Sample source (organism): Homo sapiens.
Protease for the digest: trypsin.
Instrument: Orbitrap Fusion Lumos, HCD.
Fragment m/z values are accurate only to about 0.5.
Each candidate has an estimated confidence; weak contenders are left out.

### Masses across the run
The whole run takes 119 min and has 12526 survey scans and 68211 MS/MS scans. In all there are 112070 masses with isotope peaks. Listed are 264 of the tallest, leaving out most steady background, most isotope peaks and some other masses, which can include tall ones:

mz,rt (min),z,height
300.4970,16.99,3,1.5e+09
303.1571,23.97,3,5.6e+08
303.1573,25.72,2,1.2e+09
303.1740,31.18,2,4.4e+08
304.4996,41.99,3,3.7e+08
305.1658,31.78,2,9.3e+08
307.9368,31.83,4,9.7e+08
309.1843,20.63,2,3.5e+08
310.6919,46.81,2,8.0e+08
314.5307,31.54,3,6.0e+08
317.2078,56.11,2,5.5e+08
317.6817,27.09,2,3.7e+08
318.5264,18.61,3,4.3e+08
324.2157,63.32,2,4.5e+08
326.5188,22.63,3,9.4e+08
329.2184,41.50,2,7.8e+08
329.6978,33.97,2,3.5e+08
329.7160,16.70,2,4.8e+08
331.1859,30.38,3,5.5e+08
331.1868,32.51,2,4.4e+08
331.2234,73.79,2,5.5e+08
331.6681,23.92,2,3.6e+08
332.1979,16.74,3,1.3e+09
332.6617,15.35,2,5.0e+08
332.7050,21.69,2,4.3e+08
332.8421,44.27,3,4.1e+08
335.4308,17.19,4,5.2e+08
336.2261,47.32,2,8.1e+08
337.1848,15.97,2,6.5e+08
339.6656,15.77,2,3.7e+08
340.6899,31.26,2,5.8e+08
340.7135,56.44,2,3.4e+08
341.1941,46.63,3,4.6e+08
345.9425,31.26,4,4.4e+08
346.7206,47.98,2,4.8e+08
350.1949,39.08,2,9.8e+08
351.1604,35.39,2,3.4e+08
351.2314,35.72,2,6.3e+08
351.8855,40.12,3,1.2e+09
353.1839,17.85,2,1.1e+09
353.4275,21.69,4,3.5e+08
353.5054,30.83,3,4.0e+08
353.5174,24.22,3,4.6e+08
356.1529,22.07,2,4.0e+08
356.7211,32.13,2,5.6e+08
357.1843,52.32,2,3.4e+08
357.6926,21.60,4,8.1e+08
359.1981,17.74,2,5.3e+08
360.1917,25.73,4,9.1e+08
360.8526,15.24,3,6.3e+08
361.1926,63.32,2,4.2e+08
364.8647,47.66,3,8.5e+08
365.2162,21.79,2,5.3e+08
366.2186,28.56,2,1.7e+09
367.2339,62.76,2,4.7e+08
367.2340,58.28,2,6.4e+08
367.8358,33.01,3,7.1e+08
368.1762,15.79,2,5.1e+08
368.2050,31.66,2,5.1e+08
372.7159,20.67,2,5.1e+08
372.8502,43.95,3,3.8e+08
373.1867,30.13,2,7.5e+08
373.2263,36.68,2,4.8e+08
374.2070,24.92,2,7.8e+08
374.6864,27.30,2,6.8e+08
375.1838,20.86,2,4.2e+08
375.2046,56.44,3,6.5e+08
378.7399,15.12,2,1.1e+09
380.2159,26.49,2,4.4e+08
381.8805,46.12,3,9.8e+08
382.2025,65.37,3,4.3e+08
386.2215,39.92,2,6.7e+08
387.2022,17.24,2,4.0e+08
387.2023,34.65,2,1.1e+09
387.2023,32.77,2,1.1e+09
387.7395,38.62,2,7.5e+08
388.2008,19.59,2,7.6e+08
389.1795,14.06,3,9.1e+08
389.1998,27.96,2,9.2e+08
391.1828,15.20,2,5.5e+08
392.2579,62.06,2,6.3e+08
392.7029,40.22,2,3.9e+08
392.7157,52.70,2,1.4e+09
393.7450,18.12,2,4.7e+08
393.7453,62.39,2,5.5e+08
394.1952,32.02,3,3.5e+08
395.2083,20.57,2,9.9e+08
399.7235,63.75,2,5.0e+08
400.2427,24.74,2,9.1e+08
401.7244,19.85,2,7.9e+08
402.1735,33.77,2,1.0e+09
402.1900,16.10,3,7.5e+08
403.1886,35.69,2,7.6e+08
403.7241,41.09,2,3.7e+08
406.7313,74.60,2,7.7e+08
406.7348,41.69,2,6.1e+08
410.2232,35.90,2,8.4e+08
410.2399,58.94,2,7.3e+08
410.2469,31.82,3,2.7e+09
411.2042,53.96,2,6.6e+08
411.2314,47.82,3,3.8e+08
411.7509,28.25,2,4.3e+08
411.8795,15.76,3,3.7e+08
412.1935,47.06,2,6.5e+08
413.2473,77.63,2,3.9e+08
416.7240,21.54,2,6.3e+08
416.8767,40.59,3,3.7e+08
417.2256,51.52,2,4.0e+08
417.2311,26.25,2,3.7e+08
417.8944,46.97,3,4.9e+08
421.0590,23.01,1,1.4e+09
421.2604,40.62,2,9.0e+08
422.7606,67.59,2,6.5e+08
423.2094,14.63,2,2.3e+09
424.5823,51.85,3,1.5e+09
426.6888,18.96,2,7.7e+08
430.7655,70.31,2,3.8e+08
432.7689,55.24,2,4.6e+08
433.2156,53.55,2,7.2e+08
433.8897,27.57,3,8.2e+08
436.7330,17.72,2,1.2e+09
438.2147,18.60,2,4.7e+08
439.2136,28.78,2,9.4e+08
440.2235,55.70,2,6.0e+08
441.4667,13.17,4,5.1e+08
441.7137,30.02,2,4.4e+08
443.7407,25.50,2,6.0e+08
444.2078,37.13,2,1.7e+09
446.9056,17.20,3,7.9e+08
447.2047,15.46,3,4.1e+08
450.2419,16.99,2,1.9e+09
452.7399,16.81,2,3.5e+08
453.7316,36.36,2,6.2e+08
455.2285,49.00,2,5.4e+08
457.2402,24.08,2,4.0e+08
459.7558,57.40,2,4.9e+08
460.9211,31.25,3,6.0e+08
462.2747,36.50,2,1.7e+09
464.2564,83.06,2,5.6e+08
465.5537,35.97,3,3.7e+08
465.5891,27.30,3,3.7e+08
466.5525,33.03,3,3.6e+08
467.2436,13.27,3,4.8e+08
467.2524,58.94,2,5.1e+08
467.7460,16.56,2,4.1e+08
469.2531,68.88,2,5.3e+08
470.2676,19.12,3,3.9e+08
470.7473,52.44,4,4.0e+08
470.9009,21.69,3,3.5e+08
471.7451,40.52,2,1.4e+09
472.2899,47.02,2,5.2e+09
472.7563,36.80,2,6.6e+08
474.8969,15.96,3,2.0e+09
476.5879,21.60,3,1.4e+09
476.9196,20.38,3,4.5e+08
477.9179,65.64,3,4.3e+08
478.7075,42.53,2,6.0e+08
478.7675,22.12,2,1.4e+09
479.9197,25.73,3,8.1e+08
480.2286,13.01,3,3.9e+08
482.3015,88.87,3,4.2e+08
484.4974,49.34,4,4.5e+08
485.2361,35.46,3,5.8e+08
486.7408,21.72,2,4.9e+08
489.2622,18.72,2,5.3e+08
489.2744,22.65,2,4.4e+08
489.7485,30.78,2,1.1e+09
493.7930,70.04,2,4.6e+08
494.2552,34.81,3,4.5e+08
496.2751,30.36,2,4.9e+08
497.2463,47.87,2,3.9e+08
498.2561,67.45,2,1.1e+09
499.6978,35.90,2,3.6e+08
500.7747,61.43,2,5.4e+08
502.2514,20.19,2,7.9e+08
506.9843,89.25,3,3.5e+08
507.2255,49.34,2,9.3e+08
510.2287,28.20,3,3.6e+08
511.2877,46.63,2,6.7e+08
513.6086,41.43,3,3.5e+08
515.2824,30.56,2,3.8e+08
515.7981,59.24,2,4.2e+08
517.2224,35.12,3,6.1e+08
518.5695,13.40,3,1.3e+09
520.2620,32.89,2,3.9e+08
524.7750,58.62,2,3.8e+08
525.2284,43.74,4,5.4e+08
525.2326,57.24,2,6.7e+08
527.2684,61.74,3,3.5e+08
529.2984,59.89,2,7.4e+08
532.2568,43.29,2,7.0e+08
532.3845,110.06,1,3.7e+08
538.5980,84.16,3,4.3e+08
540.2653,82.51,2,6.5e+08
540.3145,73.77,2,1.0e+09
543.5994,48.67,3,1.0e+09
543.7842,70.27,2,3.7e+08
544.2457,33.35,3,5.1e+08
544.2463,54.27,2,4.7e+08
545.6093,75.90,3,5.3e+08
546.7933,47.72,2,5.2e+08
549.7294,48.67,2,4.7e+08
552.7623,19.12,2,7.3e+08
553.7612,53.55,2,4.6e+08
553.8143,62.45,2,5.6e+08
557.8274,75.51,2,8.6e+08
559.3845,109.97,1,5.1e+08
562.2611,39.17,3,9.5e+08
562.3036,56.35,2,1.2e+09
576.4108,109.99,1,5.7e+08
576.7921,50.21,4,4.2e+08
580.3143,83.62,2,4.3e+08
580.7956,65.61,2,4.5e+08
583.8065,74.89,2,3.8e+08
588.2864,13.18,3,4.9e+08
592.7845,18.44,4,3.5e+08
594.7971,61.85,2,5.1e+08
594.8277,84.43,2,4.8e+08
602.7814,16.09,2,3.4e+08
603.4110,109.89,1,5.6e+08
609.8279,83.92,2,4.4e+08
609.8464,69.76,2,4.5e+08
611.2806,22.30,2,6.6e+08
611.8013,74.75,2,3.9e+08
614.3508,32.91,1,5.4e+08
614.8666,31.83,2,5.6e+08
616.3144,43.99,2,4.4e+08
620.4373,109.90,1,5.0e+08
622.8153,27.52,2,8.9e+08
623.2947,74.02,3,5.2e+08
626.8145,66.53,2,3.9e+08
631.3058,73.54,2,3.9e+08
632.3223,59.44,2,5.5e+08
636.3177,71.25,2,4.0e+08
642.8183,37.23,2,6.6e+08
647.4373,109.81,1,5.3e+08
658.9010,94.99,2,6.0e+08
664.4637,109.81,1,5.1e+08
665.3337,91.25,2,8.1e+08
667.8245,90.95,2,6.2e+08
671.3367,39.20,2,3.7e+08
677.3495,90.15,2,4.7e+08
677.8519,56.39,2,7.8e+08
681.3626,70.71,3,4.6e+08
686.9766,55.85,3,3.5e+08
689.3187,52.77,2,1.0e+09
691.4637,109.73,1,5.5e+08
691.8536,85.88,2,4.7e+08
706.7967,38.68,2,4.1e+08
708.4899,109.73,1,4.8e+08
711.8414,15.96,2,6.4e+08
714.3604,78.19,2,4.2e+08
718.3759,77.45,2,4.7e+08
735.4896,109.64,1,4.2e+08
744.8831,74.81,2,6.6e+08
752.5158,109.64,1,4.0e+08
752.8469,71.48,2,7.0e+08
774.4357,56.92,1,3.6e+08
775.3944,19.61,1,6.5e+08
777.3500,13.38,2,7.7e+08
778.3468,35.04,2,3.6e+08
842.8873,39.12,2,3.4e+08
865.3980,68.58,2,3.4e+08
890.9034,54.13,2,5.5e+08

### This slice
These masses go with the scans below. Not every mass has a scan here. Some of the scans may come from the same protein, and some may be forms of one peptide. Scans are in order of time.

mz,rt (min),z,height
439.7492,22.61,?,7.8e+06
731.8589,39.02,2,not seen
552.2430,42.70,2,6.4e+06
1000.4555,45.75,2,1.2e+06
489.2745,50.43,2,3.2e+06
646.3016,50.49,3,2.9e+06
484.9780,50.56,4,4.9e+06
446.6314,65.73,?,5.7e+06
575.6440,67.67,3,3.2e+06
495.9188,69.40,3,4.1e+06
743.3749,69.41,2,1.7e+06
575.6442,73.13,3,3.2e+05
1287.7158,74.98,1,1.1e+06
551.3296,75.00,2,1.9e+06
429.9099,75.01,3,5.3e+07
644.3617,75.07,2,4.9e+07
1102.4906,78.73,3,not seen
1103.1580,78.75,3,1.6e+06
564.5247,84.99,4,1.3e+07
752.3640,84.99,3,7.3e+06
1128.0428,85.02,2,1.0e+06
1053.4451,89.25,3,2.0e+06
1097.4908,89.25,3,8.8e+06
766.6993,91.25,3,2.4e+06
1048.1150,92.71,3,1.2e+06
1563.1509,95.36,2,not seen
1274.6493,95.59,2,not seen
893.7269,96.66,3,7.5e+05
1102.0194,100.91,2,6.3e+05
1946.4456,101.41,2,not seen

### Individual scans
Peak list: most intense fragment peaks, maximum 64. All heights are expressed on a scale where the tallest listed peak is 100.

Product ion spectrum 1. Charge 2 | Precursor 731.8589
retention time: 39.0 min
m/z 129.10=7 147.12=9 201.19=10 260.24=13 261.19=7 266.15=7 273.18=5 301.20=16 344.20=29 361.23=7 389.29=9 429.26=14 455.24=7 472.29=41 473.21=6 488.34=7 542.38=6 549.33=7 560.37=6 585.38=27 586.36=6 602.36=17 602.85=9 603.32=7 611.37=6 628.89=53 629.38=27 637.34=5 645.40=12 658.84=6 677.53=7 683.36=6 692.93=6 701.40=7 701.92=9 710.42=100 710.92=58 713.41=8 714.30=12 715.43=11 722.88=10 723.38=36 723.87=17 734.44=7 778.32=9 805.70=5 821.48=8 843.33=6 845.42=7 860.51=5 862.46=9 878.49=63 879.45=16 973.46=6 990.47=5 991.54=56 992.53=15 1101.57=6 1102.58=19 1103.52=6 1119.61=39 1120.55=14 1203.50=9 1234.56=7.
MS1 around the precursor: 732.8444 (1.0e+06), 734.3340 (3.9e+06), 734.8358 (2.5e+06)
Peptide candidates:
1. [Carbamyl]-YHQIGSGKC[Carbamidomethyl]EIK	0.85
2. something unlisted	0.15
From: Heterogeneous nuclear ribonucleoprotein D-like (HNRNPDL, O14979)
Fragment ions: 129.10 (y1-H2O), 147.12 (y1), 260.24 (y2), 344.20 (b2), 389.29 (y3), 455.24 (b3-NH3), 472.29 (b3), 473.21 (b3 13C), 549.33 (y4), 560.37 (y10^2), 585.38 (b4), 586.36 (b4 13C), 602.36 (b10^2), 628.89 (y11^2), 658.84 (b11^2), 677.53 (y5), 701.40 (a6), 722.88 (parent-H2O^2), 734.44 (y6), 821.48 (y7), 860.51 (y8-H2O), 878.49 (y8), 879.45 (y8 13C), 973.46 (y9-H2O), 991.54 (y9), 992.53 (y9 13C), 1101.57 (y10-H2O), 1102.58 (y10-NH3), 1103.52 (y10-NH3 13C), 1119.61 (y10), 1120.55 (y10 13C), 1203.50 (b10)

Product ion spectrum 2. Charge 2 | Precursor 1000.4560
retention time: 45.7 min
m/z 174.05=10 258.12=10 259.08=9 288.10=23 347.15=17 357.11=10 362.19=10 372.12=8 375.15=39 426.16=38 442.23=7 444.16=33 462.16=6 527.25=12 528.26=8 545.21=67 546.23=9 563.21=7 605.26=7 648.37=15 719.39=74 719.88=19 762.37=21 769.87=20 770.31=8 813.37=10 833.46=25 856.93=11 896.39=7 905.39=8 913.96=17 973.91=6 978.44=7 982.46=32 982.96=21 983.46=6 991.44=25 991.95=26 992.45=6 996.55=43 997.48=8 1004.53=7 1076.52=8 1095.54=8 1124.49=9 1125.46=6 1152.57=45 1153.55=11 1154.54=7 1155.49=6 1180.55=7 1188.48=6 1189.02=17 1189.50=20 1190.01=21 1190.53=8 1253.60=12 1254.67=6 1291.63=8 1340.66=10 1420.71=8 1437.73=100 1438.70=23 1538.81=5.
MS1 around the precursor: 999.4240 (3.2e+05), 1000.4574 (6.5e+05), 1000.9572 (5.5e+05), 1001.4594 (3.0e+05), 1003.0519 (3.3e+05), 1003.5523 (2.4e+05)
Peptide candidates:
1. [Acetyl]-MNSSTPSTGVYANGNDSKK	0.99
From: Isoform 2 of Polypyrimidine tract-binding protein 3 (PTBP3, O95758-2) (or a close relative)
Fragment ions: 174.05 (b1), 258.12 (y2-NH3), 288.10 (b2), 347.15 (a3), 357.11 (b3-H2O), 362.19 (y3), 375.15 (b3), 444.16 (b4-H2O), 462.16 (b4), 545.21 (b5-H2O), 563.21 (b5), 648.37 (y6), 719.39 (y14^2), 762.37 (y7), 769.87 (y15^2), 813.37 (y16^2), 833.46 (y8), 856.93 (y17^2), 905.39 (b9), 913.96 (y18^2), 978.44 (y9-H2O), 991.44 (parent-H2O^2), 996.55 (y9), 997.48 (y9 13C), 1004.53 (b10), 1095.54 (y10), 1152.57 (y11), 1153.55 (y11 13C), 1253.60 (y12), 1254.67 (y12 13C), 1340.66 (y13), 1420.71 (y14-NH3), 1437.73 (y14), 1438.70 (y14 13C), 1538.81 (y15)

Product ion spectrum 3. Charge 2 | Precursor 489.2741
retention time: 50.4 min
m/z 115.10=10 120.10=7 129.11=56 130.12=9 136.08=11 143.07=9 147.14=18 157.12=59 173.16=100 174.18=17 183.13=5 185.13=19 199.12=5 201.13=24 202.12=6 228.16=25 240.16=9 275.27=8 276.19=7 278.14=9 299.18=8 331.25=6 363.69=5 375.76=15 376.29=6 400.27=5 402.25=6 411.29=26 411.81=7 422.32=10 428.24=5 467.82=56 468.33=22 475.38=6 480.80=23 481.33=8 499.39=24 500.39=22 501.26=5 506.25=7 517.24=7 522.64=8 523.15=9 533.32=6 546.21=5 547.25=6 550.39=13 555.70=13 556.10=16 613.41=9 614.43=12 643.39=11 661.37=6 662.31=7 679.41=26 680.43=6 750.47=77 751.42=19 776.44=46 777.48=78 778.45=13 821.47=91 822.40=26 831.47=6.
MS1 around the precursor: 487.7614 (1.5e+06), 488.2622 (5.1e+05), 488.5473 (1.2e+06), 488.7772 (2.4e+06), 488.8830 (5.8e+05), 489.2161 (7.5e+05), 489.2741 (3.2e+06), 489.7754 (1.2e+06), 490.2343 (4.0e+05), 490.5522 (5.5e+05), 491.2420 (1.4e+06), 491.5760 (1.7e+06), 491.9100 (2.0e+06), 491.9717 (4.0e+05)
Peptide candidates:
1. [Carbamyl]-LAAEQFKK	0.90
From: A-kinase anchor protein 8 (AKAP8, O43823)
Fragment ions: 120.10 (immonium F), 129.11 (a1), 147.14 (y1), 157.12 (b1), 228.16 (b2), 275.27 (y2), 299.18 (b3), 375.76 (y6^2), 400.27 (a4), 411.29 (y7^2), 422.32 (y3), 428.24 (b4), 533.32 (y4-NH3), 550.39 (y4), 661.37 (y5-H2O), 662.31 (y5-NH3), 679.41 (y5), 680.43 (y5 13C), 750.47 (y6), 751.42 (y6 13C), 821.47 (y7), 822.40 (y7 13C), 831.47 (b7)

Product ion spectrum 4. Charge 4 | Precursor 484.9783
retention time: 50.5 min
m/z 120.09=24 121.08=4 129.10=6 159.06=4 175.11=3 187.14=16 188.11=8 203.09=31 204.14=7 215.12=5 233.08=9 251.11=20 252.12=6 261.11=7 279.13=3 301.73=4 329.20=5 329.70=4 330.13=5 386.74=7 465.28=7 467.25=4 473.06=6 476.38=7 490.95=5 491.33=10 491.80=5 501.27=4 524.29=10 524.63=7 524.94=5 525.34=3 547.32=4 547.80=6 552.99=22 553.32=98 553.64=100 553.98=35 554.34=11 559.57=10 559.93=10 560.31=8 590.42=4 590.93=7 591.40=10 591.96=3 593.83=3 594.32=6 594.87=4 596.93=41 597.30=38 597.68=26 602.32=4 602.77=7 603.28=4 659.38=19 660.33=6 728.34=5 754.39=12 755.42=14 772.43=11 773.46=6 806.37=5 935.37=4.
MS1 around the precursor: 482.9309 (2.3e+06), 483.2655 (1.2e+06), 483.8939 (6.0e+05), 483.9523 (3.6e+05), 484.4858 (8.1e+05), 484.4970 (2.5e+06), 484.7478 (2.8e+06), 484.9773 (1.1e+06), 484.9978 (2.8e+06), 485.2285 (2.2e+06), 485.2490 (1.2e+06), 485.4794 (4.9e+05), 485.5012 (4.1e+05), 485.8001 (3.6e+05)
Peptide candidates:
1. MESTEKC[Carbamidomethyl]EAVIGHFNGK	0.99
From: RNA-binding motif, single-stranded-interacting protein 1 (RBMS1, P29558)
Fragment ions: 120.09 (immonium F), 129.10 (y1-H2O), 187.14 (y2-NH3), 233.08 (a2 or y4^2), 261.11 (b2), 465.28 (y4), 559.93 (y15^3), 560.31 (b5-H2O), 602.32 (y5), 659.38 (y6), 660.33 (y6 13C), 754.39 (y7-H2O), 755.42 (y7-NH3), 772.43 (y7), 773.46 (y7 13C)

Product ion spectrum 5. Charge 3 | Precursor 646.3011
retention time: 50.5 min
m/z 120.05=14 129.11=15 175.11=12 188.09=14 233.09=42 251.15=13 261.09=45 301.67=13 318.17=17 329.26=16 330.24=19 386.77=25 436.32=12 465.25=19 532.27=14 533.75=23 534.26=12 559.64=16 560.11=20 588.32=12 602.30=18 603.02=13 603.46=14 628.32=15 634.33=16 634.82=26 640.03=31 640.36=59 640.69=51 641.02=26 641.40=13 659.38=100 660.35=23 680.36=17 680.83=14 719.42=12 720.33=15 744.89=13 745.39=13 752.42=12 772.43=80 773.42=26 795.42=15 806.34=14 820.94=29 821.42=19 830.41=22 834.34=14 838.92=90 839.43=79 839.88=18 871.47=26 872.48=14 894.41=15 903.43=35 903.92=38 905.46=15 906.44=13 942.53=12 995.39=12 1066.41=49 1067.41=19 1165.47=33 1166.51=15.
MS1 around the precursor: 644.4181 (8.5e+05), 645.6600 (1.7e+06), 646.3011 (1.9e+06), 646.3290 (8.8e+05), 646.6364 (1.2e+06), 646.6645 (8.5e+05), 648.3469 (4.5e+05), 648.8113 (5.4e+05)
The same neutral mass as scan 4, at another charge and at about the same time. Recurring here: scan 4's b2, y4, y5, y6 and y7.
Peptide candidates:
1. MESTEKC[Carbamidomethyl]EAVIGHFNGK	0.99
From: RNA-binding motif, single-stranded-interacting protein 1 (RBMS1, P29558)
Fragment ions: 120.05 (immonium F), 129.11 (y1-H2O), 233.09 (a2), 261.09 (b2), 301.67 (y5^2), 318.17 (y3), 330.24 (y6^2 or b3-H2O), 386.77 (y7^2), 436.32 (y8^2), 465.25 (y4), 533.75 (b9^2), 602.30 (y5), 640.03 (b11^2), 640.69 (parent-H2O^3), 659.38 (y6), 660.35 (y6 13C), 680.36 (y12^2), 744.89 (y13^2), 772.43 (y7), 773.42 (y7 13C), 795.42 (y14^2), 838.92 (y15^2), 871.47 (y8), 872.48 (y8 13C), 903.92 (y16^2), 942.53 (y9), 995.39 (b8), 1066.41 (b9), 1067.41 (b9 13C), 1165.47 (b10), 1166.51 (b10 13C)

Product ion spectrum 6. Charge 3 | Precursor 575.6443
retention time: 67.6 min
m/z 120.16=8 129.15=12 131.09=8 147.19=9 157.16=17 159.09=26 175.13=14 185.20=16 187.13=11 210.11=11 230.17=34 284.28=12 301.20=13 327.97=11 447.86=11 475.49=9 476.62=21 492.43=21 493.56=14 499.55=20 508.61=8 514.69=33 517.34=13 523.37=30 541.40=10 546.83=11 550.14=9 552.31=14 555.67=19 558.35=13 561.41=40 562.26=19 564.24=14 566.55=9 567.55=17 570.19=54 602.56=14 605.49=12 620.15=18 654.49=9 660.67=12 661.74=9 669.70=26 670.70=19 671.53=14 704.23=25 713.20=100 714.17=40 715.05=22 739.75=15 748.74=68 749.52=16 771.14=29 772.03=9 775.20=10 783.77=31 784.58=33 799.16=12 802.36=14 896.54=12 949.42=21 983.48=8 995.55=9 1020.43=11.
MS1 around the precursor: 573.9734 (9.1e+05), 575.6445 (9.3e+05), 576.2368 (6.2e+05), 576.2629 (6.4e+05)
Peptide candidates:
1. [Carbamyl]-DAASVDKVLELKEHK	0.85
2. something unlisted	0.15
From: Heterogeneous nuclear ribonucleoprotein D-like (HNRNPDL, O14979)
Fragment ions: 129.15 (y1-H2O), 131.09 (a1), 147.19 (y1), 159.09 (b1), 230.17 (b2), 284.28 (y2), 301.20 (b3), 327.97 (y5^2), 499.55 (y13^3), 523.37 (y14^3 or y4-H2O), 541.40 (y4), 620.15 (y10^2), 654.49 (y5), 669.70 (y11^2), 713.20 (y12^2), 748.74 (y13^2), 783.77 (y14^2 or y6), 896.54 (y7), 995.55 (y8)

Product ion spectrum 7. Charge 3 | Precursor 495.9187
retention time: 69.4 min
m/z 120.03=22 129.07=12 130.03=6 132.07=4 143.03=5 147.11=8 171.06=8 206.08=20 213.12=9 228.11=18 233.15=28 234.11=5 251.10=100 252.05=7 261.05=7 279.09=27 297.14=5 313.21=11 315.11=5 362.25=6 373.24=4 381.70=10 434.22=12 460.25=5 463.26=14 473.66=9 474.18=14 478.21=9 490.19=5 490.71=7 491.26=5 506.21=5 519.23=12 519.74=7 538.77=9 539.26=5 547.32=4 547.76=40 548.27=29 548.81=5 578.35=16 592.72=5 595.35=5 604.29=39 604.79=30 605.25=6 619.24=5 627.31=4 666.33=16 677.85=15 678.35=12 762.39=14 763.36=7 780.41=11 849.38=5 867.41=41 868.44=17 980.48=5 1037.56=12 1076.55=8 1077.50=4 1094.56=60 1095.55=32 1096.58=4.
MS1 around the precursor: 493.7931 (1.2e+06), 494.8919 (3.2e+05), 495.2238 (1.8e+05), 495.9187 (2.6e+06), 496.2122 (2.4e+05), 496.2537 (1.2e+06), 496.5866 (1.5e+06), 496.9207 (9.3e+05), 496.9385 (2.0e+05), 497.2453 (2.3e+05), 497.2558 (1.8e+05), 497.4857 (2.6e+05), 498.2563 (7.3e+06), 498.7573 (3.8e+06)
Peptide candidates:
1. MFIGGLSW[Oxidation]DTSKK	0.90
From: Heterogeneous nuclear ribonucleoprotein D-like (HNRNPDL, O14979)
Fragment ions: 120.03 (immonium F), 129.07 (y1-H2O), 147.11 (y1), 251.10 (a2), 279.09 (b2), 362.25 (y3), 381.70 (y6-H2O^2), 434.22 (y7^2), 463.26 (y4), 478.21 (a5), 490.71 (y8^2), 506.21 (b5), 519.23 (y9^2), 538.77 (y10-H2O^2), 547.76 (y10^2), 578.35 (y5), 595.35 (y11-H2O^2), 604.29 (y11^2), 619.24 (b6), 677.85 (y12^2), 762.39 (y6-H2O), 780.41 (y6), 849.38 (y7-H2O), 867.41 (y7), 868.44 (y7 13C), 980.48 (y8), 1037.56 (y9), 1076.55 (y10-H2O), 1094.56 (y10), 1095.55 (y10 13C)

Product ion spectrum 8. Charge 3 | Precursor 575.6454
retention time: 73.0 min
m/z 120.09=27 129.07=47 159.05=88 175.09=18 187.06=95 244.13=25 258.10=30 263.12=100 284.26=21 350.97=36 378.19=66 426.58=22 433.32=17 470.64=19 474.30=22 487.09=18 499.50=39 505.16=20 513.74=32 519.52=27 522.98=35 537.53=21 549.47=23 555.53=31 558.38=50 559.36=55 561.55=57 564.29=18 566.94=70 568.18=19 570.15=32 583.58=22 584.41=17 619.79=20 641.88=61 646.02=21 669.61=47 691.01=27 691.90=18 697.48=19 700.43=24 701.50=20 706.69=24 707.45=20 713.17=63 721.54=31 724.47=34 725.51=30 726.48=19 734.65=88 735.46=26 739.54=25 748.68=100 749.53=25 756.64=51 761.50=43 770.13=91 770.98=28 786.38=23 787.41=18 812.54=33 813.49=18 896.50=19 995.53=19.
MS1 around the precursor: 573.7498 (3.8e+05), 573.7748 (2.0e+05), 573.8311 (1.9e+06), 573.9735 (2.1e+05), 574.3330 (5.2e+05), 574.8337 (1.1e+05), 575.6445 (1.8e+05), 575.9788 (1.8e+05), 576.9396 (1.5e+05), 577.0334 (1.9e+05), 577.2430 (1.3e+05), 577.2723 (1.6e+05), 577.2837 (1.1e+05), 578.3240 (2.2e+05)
The same precursor as scan 6, but 5 min later. The peaks in common include that scan's y2, y7, y8, y10^2, y11^2, y12^2, y13^2 and y13^3.
Peptide candidates:
1. [Carbamyl]-DAASVDKVLELKEHK	0.55
2. DAASVDKVLELK[Carbamyl]EHK	0.25
3. something unlisted	0.20
The fragments leave the site open.
From: Heterogeneous nuclear ribonucleoprotein D-like (HNRNPDL, O14979), if the peptide is right
Fragment ions, assuming the first: 129.07 (y1-H2O), 159.05 (b1), 284.26 (y2), 487.09 (b5), 499.50 (y13^3), 522.98 (y14^3), 619.79 (y10^2), 669.61 (y11^2), 713.17 (y12^2), 721.54 (b13^2), 739.54 (y13-H2O^2), 748.68 (y13^2), 896.50 (y7), 995.53 (y8)

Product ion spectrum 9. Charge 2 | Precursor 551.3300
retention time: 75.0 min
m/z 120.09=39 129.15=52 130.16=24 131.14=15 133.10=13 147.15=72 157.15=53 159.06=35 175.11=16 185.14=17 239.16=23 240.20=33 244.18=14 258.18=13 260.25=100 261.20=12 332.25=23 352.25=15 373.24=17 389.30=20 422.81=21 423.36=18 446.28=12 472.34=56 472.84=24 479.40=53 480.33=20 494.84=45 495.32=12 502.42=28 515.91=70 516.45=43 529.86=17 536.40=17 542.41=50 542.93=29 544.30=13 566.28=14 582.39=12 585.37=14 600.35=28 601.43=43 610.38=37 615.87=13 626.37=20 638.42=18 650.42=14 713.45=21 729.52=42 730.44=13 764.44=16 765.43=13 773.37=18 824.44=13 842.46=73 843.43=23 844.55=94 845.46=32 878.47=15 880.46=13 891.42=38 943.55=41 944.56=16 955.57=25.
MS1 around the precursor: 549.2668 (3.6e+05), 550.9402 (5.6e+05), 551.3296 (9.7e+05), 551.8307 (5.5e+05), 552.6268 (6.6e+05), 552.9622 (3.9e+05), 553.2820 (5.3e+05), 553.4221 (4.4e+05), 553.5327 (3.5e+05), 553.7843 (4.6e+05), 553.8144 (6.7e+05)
Peptide candidates:
1. ASVDKVLELK	0.99
From: Heterogeneous nuclear ribonucleoprotein D-like (HNRNPDL, O14979)
Fragment ions: 129.15 (y1-H2O), 147.15 (y1), 159.06 (b2), 240.20 (b3-H2O), 258.18 (b3), 260.25 (y2), 373.24 (b4), 389.30 (y3), 422.81 (y7^2), 472.34 (y8^2), 502.42 (y4), 515.91 (y9^2), 542.41 (parent-H2O^2), 582.39 (b6-H2O), 600.35 (b6), 601.43 (y5), 713.45 (b7), 729.52 (y6), 730.44 (y6 13C), 824.44 (b8-H2O), 842.46 (b8), 843.43 (b8 13C), 844.55 (y7), 845.46 (y7 13C), 943.55 (y8), 944.56 (y8 13C), 955.57 (b9)

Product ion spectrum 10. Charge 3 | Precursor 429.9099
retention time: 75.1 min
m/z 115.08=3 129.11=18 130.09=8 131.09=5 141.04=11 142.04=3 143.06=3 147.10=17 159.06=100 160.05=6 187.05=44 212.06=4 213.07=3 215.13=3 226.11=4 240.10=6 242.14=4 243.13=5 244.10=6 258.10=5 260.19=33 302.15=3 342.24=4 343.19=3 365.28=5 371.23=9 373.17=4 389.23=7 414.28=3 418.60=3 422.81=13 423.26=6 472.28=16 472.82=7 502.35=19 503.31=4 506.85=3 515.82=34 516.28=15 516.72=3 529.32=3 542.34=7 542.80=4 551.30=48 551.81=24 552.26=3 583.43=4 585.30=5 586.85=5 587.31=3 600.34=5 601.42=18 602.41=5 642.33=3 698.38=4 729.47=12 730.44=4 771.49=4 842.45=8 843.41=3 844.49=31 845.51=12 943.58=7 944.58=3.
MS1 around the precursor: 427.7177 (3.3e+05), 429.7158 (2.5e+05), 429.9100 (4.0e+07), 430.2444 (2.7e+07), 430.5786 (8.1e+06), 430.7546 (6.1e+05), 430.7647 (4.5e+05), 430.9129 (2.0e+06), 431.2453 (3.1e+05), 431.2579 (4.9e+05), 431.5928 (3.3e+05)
Compared with scan 9, this peptide measures about 186.06 Da heavier. The two peak together, so the shorter may have broken off the longer in the ion source. The peaks in common include scan 9's y4, y5, y6, y7, y7^2, y8, y8^2 and y9^2.
Peptide candidates:
1. DAASVDKVLELK	0.99
From: Heterogeneous nuclear ribonucleoprotein D-like (HNRNPDL, O14979)
Fragment ions: 129.11 (y1-H2O), 147.10 (y1), 159.06 (a2), 187.05 (b2), 240.10 (b3-H2O), 242.14 (y2-H2O), 258.10 (b3), 260.19 (y2), 365.28 (y6^2), 371.23 (y3-H2O), 389.23 (y3), 422.81 (y7^2), 472.28 (y8^2), 502.35 (y4), 503.31 (y4 13C), 515.82 (y9^2), 551.30 (y10^2), 583.43 (y5-H2O), 586.85 (y11^2), 601.42 (y5), 602.41 (y5 13C), 729.47 (y6), 730.44 (y6 13C), 844.49 (y7), 845.51 (y7 13C), 943.58 (y8), 944.58 (y8 13C)

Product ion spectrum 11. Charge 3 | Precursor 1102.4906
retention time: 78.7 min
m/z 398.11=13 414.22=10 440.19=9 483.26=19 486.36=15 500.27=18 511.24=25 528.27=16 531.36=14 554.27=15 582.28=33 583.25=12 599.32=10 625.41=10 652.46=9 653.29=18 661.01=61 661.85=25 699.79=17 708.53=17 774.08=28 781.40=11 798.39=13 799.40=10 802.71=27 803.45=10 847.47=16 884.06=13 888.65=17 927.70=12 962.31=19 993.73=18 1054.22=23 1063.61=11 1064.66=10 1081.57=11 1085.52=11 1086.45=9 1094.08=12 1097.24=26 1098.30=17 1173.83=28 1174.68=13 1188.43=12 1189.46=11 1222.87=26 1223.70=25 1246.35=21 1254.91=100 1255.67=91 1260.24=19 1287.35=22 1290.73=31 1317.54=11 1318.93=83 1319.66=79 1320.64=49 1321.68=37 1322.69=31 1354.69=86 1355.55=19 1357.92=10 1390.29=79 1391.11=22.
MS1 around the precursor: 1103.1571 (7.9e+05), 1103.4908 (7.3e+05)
Peptide candidates:
1. ANDGGLAAGAPAM[Oxidation]HMASYGPEPC[Carbamidomethyl]TDNSDSLIAK	0.80
2. ANDGGLAAGAPAMHM[Oxidation]ASYGPEPC[Carbamidomethyl]TDNSDSLIAK	0.20
The fragments leave the site open.
From: A-kinase anchor protein 8 (AKAP8, O43823)
Fragment ions, assuming the first: 398.11 (b5-NH3), 500.27 (a6), 511.24 (b6-NH3), 528.27 (b6), 531.36 (y5), 582.28 (b7-NH3), 583.25 (b7-NH3 13C), 599.32 (b7), 653.29 (b8-NH3), 661.01 (y12^2), 774.08 (y14^2), 798.39 (b10), 847.47 (y8), 884.06 (y16^2), 927.70 (y17^2), 962.31 (y9), 993.73 (b21^2), 1063.61 (y10), 1085.52 (a13), 1097.24 (y20^2), 1254.91 (y23^2), 1287.35 (b26^2), 1318.93 (y25^2)

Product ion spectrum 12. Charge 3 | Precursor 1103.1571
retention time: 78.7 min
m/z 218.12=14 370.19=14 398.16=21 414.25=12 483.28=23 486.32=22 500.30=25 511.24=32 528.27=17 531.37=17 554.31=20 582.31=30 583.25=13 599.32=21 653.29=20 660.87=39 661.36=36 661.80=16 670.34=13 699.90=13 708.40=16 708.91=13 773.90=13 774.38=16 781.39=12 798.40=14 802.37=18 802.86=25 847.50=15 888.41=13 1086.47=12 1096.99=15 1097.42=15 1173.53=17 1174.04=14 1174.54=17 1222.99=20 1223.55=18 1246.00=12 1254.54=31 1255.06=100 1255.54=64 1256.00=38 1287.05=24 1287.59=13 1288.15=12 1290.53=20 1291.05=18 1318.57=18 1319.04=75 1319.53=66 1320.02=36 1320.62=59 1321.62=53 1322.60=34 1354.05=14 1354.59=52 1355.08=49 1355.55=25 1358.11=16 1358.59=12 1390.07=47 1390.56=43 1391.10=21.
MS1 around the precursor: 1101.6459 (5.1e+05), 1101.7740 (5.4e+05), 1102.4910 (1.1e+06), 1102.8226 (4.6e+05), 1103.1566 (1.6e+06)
Peptide candidates:
1. ANDGGLAAGAPAM[Oxidation]HMASYGPEPC[Carbamidomethyl]TDNSDSLIAK at M+2	0.70
2. ANDGGLAAGAPAMHM[Oxidation]ASYGPEPC[Carbamidomethyl]TDNSDSLIAK at M+2	0.20
3. something unlisted	0.10
The fragments leave the site open.
From: A-kinase anchor protein 8 (AKAP8, O43823)
Fragment ions, assuming the first: 218.12 (y2), 398.16 (b5-NH3), 511.24 (b6-NH3), 528.27 (b6), 531.37 (y5), 582.31 (b7-NH3), 583.25 (b7-NH3 13C), 599.32 (b7), 653.29 (b8-NH3), 660.87 (y12^2), 670.34 (b8), 773.90 (y14^2), 781.39 (b10-NH3), 798.40 (b10), 802.37 (y15^2), 847.50 (y8), 1097.42 (y20^2), 1223.55 (y11), 1254.54 (y23^2), 1287.05 (b26^2), 1290.53 (y24^2), 1319.04 (y25^2), 1354.59 (y26^2), 1390.07 (y27^2)

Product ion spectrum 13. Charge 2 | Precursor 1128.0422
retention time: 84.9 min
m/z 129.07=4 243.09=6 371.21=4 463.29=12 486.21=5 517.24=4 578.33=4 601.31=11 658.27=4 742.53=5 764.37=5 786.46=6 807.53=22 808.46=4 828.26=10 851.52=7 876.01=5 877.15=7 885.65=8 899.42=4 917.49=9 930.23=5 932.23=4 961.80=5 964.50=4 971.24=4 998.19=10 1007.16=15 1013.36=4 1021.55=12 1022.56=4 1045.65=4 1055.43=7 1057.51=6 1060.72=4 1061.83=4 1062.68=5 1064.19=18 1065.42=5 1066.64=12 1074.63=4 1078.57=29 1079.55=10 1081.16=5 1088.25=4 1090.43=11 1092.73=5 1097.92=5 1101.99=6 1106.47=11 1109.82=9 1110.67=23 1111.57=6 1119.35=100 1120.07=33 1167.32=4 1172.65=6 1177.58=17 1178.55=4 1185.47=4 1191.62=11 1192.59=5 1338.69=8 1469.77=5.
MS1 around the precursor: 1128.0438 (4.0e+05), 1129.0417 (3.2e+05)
Peptide candidates:
1. NQQDDGKMFIGGLSWDTSKK	0.99
From: Heterogeneous nuclear ribonucleoprotein D-like (HNRNPDL, O14979)
Fragment ions: 129.07 (y1-H2O), 243.09 (b2), 371.21 (b3), 463.29 (y4), 486.21 (b4), 578.33 (y5), 601.31 (b5), 658.27 (b6), 764.37 (y6), 786.46 (b7), 828.26 (y15^2), 851.52 (y7), 885.65 (y16^2), 899.42 (b8-H2O), 917.49 (b8), 964.50 (y8), 998.19 (y18-H2O^2), 1007.16 (y18^2), 1021.55 (y9), 1022.56 (y9 13C), 1078.57 (y10), 1079.55 (y10 13C), 1119.35 (parent-H2O^2), 1177.58 (b10), 1178.55 (b10 13C), 1191.62 (y11), 1192.59 (y11 13C), 1338.69 (y12), 1469.77 (y13)

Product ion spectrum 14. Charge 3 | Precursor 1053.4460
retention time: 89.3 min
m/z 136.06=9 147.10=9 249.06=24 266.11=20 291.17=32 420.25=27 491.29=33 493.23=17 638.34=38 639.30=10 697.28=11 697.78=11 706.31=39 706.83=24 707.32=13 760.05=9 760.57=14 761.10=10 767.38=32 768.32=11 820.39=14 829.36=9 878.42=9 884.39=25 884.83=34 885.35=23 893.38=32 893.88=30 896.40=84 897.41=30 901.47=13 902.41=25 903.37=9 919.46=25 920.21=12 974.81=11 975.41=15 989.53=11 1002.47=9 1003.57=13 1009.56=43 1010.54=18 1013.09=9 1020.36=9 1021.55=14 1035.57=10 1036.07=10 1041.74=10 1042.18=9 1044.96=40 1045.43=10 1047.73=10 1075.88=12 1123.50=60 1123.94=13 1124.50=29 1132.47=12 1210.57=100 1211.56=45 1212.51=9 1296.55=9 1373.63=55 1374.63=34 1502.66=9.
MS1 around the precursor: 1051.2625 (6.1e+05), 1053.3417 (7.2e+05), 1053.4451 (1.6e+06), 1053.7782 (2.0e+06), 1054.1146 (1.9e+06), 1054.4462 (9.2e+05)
Peptide candidates:
1. QHPPADSSVTM[Oxidation]EDMNEYSNIEEFAEGSK	0.90
2. QHPPADSSVTMEDM[Oxidation]NEYSNIEEFAEGSK	0.10
The fragments leave the site open.
From: Heterogeneous nuclear ribonucleoprotein D-like (HNRNPDL, O14979)
Fragment ions, assuming the first: 136.06 (immonium Y), 147.10 (y1), 249.06 (b2-NH3), 266.11 (b2), 291.17 (y3), 420.25 (y4), 491.29 (y5), 638.34 (y6), 639.30 (y6 13C), 706.31 (b13^2), 767.38 (y7), 768.32 (y7 13C), 820.39 (b8), 878.42 (y8-H2O), 884.39 (b16-H2O^2), 893.38 (b16^2), 896.40 (y8), 897.41 (y8 13C), 901.47 (b9-H2O), 902.41 (b9-NH3), 903.37 (b9-NH3 13C), 919.46 (b9), 974.81 (b17^2), 1002.47 (b10-H2O), 1003.57 (b10-NH3), 1009.56 (y9), 1010.54 (y9 13C), 1020.36 (b10), 1047.73 (parent-H2O^3), 1075.88 (b19^2), 1123.50 (y10), 1210.57 (y11), 1211.56 (y11 13C), 1296.55 (b12), 1373.63 (y12), 1374.63 (y12 13C), 1502.66 (y13)

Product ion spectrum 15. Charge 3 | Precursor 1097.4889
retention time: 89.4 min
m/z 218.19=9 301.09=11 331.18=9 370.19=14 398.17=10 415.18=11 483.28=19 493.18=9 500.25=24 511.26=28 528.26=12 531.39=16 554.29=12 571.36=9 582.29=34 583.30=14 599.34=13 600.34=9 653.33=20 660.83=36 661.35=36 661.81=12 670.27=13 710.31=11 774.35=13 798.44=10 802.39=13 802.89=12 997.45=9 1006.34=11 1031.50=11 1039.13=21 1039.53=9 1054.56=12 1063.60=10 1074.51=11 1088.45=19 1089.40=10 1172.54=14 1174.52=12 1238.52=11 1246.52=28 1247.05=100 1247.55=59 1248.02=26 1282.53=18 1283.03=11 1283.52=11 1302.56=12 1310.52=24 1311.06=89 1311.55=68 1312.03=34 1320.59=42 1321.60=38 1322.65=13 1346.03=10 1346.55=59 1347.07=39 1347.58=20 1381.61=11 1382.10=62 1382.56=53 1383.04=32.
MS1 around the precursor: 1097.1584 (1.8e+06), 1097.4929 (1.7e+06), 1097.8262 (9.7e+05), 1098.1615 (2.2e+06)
Peptide candidates:
1. ANDGGLAAGAPAMHMASYGPEPC[Carbamidomethyl]TDN[Deamidated]SDSLIAK	0.50
2. something unlisted	0.50
From: A-kinase anchor protein 8 (AKAP8, O43823), if the peptide is right
Fragment ions: 218.19 (y2), 301.09 (b3), 331.18 (y3), 398.17 (b5-NH3), 415.18 (b5), 500.25 (a6), 511.26 (b6-NH3), 528.26 (b6), 531.39 (y5), 582.29 (b7-NH3), 583.30 (b7-NH3 13C), 599.34 (b7), 653.33 (b8-NH3), 661.35 (y12^2), 670.27 (b8), 774.35 (y14^2), 798.44 (b10), 802.89 (y15^2), 1247.05 (y23^2), 1282.53 (y24^2), 1311.06 (y25^2), 1346.55 (y26^2), 1382.10 (y27^2)

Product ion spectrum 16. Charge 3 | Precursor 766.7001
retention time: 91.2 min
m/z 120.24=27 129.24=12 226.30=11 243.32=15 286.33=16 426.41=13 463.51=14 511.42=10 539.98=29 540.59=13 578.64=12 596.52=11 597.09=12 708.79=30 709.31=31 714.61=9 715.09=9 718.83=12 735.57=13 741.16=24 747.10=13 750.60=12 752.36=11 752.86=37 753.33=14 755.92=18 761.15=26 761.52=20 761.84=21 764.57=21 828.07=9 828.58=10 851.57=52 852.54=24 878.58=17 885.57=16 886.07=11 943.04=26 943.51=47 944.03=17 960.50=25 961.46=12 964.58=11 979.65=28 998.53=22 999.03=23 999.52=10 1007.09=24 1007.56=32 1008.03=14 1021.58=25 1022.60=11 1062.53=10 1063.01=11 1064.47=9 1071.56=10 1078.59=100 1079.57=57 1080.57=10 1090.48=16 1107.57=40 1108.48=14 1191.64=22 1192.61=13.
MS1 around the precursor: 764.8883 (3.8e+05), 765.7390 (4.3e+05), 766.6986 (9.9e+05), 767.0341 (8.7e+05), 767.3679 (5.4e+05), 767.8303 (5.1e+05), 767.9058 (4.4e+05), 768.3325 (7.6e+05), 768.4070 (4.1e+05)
Compared with scan 13, the neutral mass is about 43.01 Da heavier. The peaks in common include that scan's y7, y8, y9, y10, y11, y15^2, y16^2 and y18^2. Moved by the same mass: that scan's b2 to 286.33, b8 to 960.50.
Peptide candidates:
1. [Carbamyl]-NQQDDGKMFIGGLSWDTSKK	0.55
2. something unlisted	0.45
From: Heterogeneous nuclear ribonucleoprotein D-like (HNRNPDL, O14979), if the peptide is right
Fragment ions: 120.24 (immonium F), 129.24 (y1-H2O), 286.33 (b2), 426.41 (y7^2), 463.51 (y4), 511.42 (y9^2 or b4-H2O), 539.98 (y10^2), 596.52 (y11^2), 714.61 (y19^3), 735.57 (y13^2), 761.15 (parent-H2O^3), 764.57 (y6), 828.07 (y15^2), 851.57 (y7), 852.54 (y7 13C), 885.57 (y16^2), 943.04 (y17^2), 960.50 (b8), 961.46 (b8 13C), 964.58 (y8), 1007.09 (y18^2), 1021.58 (y9), 1022.60 (y9 13C), 1078.59 (y10), 1079.57 (y10 13C), 1090.48 (b9-NH3), 1107.57 (b9), 1108.48 (b9 13C), 1191.64 (y11), 1192.61 (y11 13C)

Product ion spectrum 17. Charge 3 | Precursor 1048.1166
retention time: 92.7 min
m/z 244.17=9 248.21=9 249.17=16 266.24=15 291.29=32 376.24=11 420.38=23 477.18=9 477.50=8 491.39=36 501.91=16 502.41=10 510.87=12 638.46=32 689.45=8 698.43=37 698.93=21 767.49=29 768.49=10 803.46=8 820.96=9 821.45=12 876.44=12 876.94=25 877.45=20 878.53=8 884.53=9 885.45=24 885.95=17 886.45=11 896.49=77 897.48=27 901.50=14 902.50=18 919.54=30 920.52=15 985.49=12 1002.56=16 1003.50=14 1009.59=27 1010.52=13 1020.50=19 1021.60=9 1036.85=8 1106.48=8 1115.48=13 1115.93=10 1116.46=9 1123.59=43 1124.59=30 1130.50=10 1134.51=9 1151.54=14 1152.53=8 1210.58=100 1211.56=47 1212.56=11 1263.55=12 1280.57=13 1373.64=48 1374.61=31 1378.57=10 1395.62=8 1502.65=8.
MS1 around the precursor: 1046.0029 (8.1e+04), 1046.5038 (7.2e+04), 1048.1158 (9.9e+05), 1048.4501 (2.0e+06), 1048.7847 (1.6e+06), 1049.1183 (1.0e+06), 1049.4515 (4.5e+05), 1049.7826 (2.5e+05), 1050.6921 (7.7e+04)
Against scan 14, the neutral mass is about 15.99 Da lighter. Recurring here: scan 14's y6, y7, y8, y9, y10, y11, y12 and y13. Shifted by that mass, divided by the ion's charge: scan 14's b12 to 1280.57, b13^2 to 698.43, b16^2 to 885.45.
Peptide candidates:
1. QHPPADSSVTMEDMNEYSNIEEFAEGSK	0.99
From: Heterogeneous nuclear ribonucleoprotein D-like (HNRNPDL, O14979)
Fragment ions: 248.21 (b2-H2O), 249.17 (b2-NH3), 266.24 (b2), 291.29 (y3), 420.38 (y4), 491.39 (y5), 510.87 (b10^2), 638.46 (y6), 698.43 (b13^2), 767.49 (y7), 768.49 (y7 13C), 803.46 (b8-NH3), 820.96 (b15^2), 876.44 (b16-H2O^2), 885.45 (b16^2), 896.49 (y8), 897.48 (y8 13C), 901.50 (b9-H2O), 902.50 (b9-NH3), 919.54 (b9), 920.52 (b9 13C), 1002.56 (b10-H2O), 1009.59 (y9), 1020.50 (b10), 1021.60 (b10 13C), 1123.59 (y10), 1124.59 (y10 13C), 1134.51 (b11-NH3), 1151.54 (b11), 1152.53 (b11 13C), 1210.58 (y11), 1211.56 (y11 13C), 1263.55 (b12-NH3), 1280.57 (b12), 1373.64 (y12), 1374.61 (y12 13C), 1378.57 (b13-NH3), 1395.62 (b13), 1502.65 (y13)

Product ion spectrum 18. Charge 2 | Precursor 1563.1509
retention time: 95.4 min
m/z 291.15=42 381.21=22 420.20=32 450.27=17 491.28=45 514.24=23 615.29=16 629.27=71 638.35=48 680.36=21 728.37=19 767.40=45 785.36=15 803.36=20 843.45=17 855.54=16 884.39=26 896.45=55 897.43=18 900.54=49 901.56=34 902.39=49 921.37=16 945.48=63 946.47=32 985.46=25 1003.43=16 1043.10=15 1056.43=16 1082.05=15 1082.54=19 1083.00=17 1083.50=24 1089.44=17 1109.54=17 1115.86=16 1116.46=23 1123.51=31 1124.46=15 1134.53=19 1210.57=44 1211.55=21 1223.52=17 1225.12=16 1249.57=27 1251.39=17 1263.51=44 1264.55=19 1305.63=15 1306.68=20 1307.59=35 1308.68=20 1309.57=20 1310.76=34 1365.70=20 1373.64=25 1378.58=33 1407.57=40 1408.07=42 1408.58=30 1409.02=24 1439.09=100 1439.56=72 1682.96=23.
Against scan 17, the neutral mass is about 17.04 Da lighter. Shared peaks include that scan's y4, y5, y6, y7, y8, y10, y11 and y12. Moved by the same mass: scan 17's b9 to 902.39, b10 to 1003.43, b11 to 1134.53, b12 to 1263.51, b13 to 1378.58.
Peptide candidates:
1. [Gln->pyro-Glu]-QHPPADSSVTMEDMNEYSNIEEFAEGSK	0.99
From: Heterogeneous nuclear ribonucleoprotein D-like (HNRNPDL, O14979)
Fragment ions: 291.15 (y3), 420.20 (y4), 491.28 (y5), 514.24 (b5), 629.27 (b6), 638.35 (y6), 767.40 (y7), 785.36 (b8-H2O), 803.36 (b8), 884.39 (b9-H2O), 896.45 (y8), 897.43 (y8 13C), 902.39 (b9), 985.46 (b10-H2O), 1003.43 (b10), 1116.46 (b11-H2O), 1123.51 (y10), 1124.46 (y10 13C), 1134.53 (b11), 1210.57 (y11), 1211.55 (y11 13C), 1263.51 (b12), 1264.55 (b12 13C), 1306.68 (y23^2), 1373.64 (y12), 1378.58 (b13), 1439.09 (y26^2)

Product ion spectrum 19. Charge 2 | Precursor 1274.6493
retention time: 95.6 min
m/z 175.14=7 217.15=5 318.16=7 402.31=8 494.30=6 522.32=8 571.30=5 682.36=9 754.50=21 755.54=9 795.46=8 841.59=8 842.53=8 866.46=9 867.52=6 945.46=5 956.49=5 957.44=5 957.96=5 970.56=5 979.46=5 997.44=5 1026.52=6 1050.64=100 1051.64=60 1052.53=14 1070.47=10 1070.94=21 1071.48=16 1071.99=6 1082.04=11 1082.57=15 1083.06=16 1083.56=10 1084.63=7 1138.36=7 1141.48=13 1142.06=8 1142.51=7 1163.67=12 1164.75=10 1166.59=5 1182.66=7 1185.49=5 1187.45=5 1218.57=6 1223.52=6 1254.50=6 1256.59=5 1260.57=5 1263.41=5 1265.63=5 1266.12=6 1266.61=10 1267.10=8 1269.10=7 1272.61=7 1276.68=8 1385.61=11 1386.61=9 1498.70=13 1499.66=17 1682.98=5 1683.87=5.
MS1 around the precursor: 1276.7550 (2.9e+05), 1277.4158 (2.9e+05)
Peptide candidates:
1. IEAAHC[Carbamidomethyl]LAC[Carbamidomethyl]DMLIPAQPQLLQR	0.99
From: A-kinase anchor protein 8 (AKAP8, O43823)
Fragment ions: 175.14 (y1), 494.30 (a5), 522.32 (b5), 682.36 (b6), 754.50 (y6), 755.54 (y6 13C), 795.46 (b7), 866.46 (b8), 867.52 (b8 13C), 1026.52 (b9), 1050.64 (y9), 1051.64 (y9 13C), 1082.57 (y18^2), 1141.48 (b10), 1163.67 (y10), 1164.75 (y10 13C), 1254.50 (b11-H2O), 1265.63 (parent-H2O^2), 1266.61 (parent-NH3^2), 1272.61 (b11), 1276.68 (y11), 1385.61 (b12), 1386.61 (b12 13C), 1498.70 (b13), 1682.98 (y14), 1683.87 (y14 13C)

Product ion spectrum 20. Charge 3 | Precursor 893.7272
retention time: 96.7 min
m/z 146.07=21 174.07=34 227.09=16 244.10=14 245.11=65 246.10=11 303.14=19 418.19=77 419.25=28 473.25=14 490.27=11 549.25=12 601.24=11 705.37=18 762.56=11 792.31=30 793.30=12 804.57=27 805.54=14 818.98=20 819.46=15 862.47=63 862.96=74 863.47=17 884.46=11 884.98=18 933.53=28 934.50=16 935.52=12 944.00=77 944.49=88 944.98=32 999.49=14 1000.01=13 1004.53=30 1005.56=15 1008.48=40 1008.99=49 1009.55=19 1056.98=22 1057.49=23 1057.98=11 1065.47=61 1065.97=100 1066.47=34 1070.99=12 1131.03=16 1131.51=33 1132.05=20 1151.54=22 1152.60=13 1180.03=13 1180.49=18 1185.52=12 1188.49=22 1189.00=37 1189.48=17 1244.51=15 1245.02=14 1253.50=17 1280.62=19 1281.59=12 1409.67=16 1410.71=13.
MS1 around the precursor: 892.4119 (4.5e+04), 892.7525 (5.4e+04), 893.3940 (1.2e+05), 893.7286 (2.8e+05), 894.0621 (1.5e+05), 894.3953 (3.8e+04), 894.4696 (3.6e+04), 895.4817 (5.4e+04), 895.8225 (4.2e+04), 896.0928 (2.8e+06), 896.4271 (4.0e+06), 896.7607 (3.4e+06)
Peptide candidates:
1. [Carbamyl]-MEDMNEYSNIEEFAEGSKINASK	0.35
2. something unlisted	0.65
From: Heterogeneous nuclear ribonucleoprotein D-like (HNRNPDL, O14979), if the peptide is right
Fragment ions: 705.37 (y13^2), 804.57 (y8), 805.54 (y8 13C), 818.98 (y15^2), 862.47 (y16^2), 933.53 (y9), 934.50 (y9 13C), 944.00 (y17^2), 1004.53 (y10), 1005.56 (y10 13C), 1008.48 (y18^2), 1065.47 (y19^2), 1131.03 (b19^2 or y20^2), 1151.54 (y11), 1152.60 (y11 13C), 1189.00 (y21^2), 1253.50 (b10-NH3 or y22^2), 1280.62 (y12), 1281.59 (y12 13C), 1409.67 (y13), 1410.71 (y13 13C)

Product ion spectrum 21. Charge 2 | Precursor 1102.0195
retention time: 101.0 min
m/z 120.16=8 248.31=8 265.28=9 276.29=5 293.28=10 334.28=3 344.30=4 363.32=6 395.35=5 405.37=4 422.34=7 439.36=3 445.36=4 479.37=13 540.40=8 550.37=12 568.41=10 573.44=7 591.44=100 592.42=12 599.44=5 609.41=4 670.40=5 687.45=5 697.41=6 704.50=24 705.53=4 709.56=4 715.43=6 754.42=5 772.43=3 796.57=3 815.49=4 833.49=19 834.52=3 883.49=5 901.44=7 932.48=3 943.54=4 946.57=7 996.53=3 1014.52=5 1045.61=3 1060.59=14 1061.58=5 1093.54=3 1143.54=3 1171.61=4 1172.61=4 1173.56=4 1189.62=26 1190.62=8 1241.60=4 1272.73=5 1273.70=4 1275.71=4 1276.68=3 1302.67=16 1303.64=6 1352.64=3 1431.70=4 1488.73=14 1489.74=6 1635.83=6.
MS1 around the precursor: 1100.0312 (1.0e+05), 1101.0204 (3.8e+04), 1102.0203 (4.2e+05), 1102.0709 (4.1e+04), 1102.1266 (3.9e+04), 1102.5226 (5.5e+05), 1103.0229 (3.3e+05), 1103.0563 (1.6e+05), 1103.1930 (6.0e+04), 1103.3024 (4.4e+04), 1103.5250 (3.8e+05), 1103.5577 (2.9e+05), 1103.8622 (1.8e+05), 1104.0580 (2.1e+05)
Peptide candidates:
1. EYFGAFGEIENIELPMDTK	0.99
From: Heterogeneous nuclear ribonucleoprotein D-like (HNRNPDL, O14979)
Fragment ions: 120.16 (immonium F), 248.31 (y2), 265.28 (a2), 293.28 (b2), 363.32 (y3), 422.34 (b3-H2O), 479.37 (b4-H2O), 540.40 (a5), 550.37 (b5-H2O), 568.41 (b5), 573.44 (y5-H2O), 591.44 (y5), 592.42 (y5 13C), 697.41 (b6-H2O), 704.50 (y6), 705.53 (y6 13C), 715.43 (b6), 754.42 (b7-H2O), 772.43 (b7), 815.49 (y7-H2O), 833.49 (y7), 834.52 (y7 13C), 883.49 (b8-H2O), 901.44 (b8), 946.57 (y8), 996.53 (b9-H2O), 1014.52 (b9), 1060.59 (y9), 1061.58 (y9 13C), 1143.54 (b10), 1171.61 (y10-H2O), 1172.61 (y10-NH3), 1173.56 (y10-NH3 13C), 1189.62 (y10), 1190.62 (y10 13C), 1302.67 (y11), 1303.64 (y11 13C), 1352.64 (b12-H2O), 1431.70 (y12), 1488.73 (y13), 1489.74 (y13 13C), 1635.83 (y14)

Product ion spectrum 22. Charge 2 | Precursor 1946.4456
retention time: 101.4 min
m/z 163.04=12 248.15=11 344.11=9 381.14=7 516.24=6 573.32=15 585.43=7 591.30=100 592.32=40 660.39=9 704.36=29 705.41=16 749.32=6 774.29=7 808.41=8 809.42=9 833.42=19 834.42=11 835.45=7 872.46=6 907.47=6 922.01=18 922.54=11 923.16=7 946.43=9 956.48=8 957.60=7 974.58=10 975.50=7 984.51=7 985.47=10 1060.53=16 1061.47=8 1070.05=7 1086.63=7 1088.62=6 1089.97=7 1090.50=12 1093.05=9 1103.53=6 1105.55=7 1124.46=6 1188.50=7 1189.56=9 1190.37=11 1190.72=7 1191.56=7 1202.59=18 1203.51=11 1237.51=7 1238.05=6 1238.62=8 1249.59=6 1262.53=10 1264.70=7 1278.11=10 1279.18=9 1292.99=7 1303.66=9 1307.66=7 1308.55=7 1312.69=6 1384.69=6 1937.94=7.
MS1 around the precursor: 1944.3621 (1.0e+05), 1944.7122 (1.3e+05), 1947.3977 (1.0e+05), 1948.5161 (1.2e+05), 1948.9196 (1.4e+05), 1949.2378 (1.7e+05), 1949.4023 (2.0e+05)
Peptide candidates:
1. VFVGGLSPDTSEEQIKEYFGAFGEIENIELPMDTK at M+2	0.70
2. VFVGGLSPDTSEEQIKEYFGAFGEIEN[Deamidated]IELPMDTK at M+1	0.20
A deamidated peptide is hard to tell from a heavier isotope of the unmodified one.
From: Heterogeneous nuclear ribonucleoprotein D-like (HNRNPDL, O14979)
Fragment ions, assuming the first: 248.15 (y2), 573.32 (b6), 591.30 (y5), 592.32 (y5 13C), 660.39 (b7), 704.36 (y6), 705.41 (y6 13C), 833.42 (y7), 834.42 (y7 13C), 872.46 (b9), 946.43 (y8), 1060.53 (b11 or y9), 1189.56 (y10 or b12)

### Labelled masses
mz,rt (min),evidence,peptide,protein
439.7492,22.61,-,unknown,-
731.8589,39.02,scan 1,[Carbamyl]-YHQIGSGKC[Carbamidomethyl]EIK,HNRNPDL
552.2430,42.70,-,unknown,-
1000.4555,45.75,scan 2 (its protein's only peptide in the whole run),[Acetyl]-MNSSTPSTGVYANGNDSKK,PTBP3 (or a close relative) (rests on one peptide)
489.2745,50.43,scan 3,[Carbamyl]-LAAEQFKK,AKAP8
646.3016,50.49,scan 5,MESTEKC[Carbamidomethyl]EAVIGHFNGK,RBMS1
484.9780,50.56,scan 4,MESTEKC[Carbamidomethyl]EAVIGHFNGK,RBMS1
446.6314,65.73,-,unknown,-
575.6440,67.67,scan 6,[Carbamyl]-DAASVDKVLELKEHK,HNRNPDL
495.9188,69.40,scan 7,MFIGGLSW[Oxidation]DTSKK,HNRNPDL
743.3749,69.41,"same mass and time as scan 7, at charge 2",MFIGGLSW[Oxidation]DTSKK,HNRNPDL
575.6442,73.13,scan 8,[Carbamyl]-DAASVDKVLELKEHK (uncertain),"HNRNPDL, if the peptide is right"
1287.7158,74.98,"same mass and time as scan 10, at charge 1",DAASVDKVLELK,HNRNPDL
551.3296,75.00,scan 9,ASVDKVLELK,HNRNPDL
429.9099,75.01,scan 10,DAASVDKVLELK,HNRNPDL
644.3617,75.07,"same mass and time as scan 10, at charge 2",DAASVDKVLELK,HNRNPDL
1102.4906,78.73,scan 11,ANDGGLAAGAPAM[Oxidation]HMASYGPEPC[Carbamidomethyl]TDNSDSLIAK (site uncertain),AKAP8
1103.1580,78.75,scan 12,ANDGGLAAGAPAM[Oxidation]HMASYGPEPC[Carbamidomethyl]TDNSDSLIAK at M+2 (site uncertain),AKAP8
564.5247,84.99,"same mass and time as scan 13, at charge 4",NQQDDGKMFIGGLSWDTSKK,HNRNPDL
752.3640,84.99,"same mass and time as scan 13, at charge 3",NQQDDGKMFIGGLSWDTSKK,HNRNPDL
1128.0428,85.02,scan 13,NQQDDGKMFIGGLSWDTSKK,HNRNPDL
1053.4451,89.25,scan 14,QHPPADSSVTM[Oxidation]EDMNEYSNIEEFAEGSK (site uncertain),HNRNPDL
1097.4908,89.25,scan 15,ANDGGLAAGAPAMHMASYGPEPC[Carbamidomethyl]TDN[Deamidated]SDSLIAK (only a guess),"AKAP8, if the peptide is right"
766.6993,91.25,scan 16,[Carbamyl]-NQQDDGKMFIGGLSWDTSKK (uncertain),"HNRNPDL, if the peptide is right"
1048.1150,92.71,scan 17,QHPPADSSVTMEDMNEYSNIEEFAEGSK,HNRNPDL
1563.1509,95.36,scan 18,[Gln->pyro-Glu]-QHPPADSSVTMEDMNEYSNIEEFAEGSK,HNRNPDL
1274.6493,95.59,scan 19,IEAAHC[Carbamidomethyl]LAC[Carbamidomethyl]DMLIPAQPQLLQR,AKAP8
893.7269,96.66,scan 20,[Carbamyl]-MEDMNEYSNIEEFAEGSKINASK (only a guess),"HNRNPDL, if the peptide is right"
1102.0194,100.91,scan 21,EYFGAFGEIENIELPMDTK,HNRNPDL
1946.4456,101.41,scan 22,VFVGGLSPDTSEEQIKEYFGAFGEIENIELPMDTK at M+2 (uncertain),HNRNPDL

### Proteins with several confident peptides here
- Scans 1, 6, 7, 9, 10, 13, 14, 17, 18, 21 and 22: 9 peptides of Heterogeneous nuclear ribonucleoprotein D-like (HNRNPDL, O14979). These scans cover residues 110-137, 143-162, 198-212, 235-269 and 295-306 of its 420 residues. Scans 8, 16 and 20 may belong here too.
- Scans 3, 11, 12 and 19: 3 peptides of A-kinase anchor protein 8 (AKAP8, O43823). These scans cover residues 63-95, 476-497 and 510-517 of its 692 residues. Scan 15 may belong here too.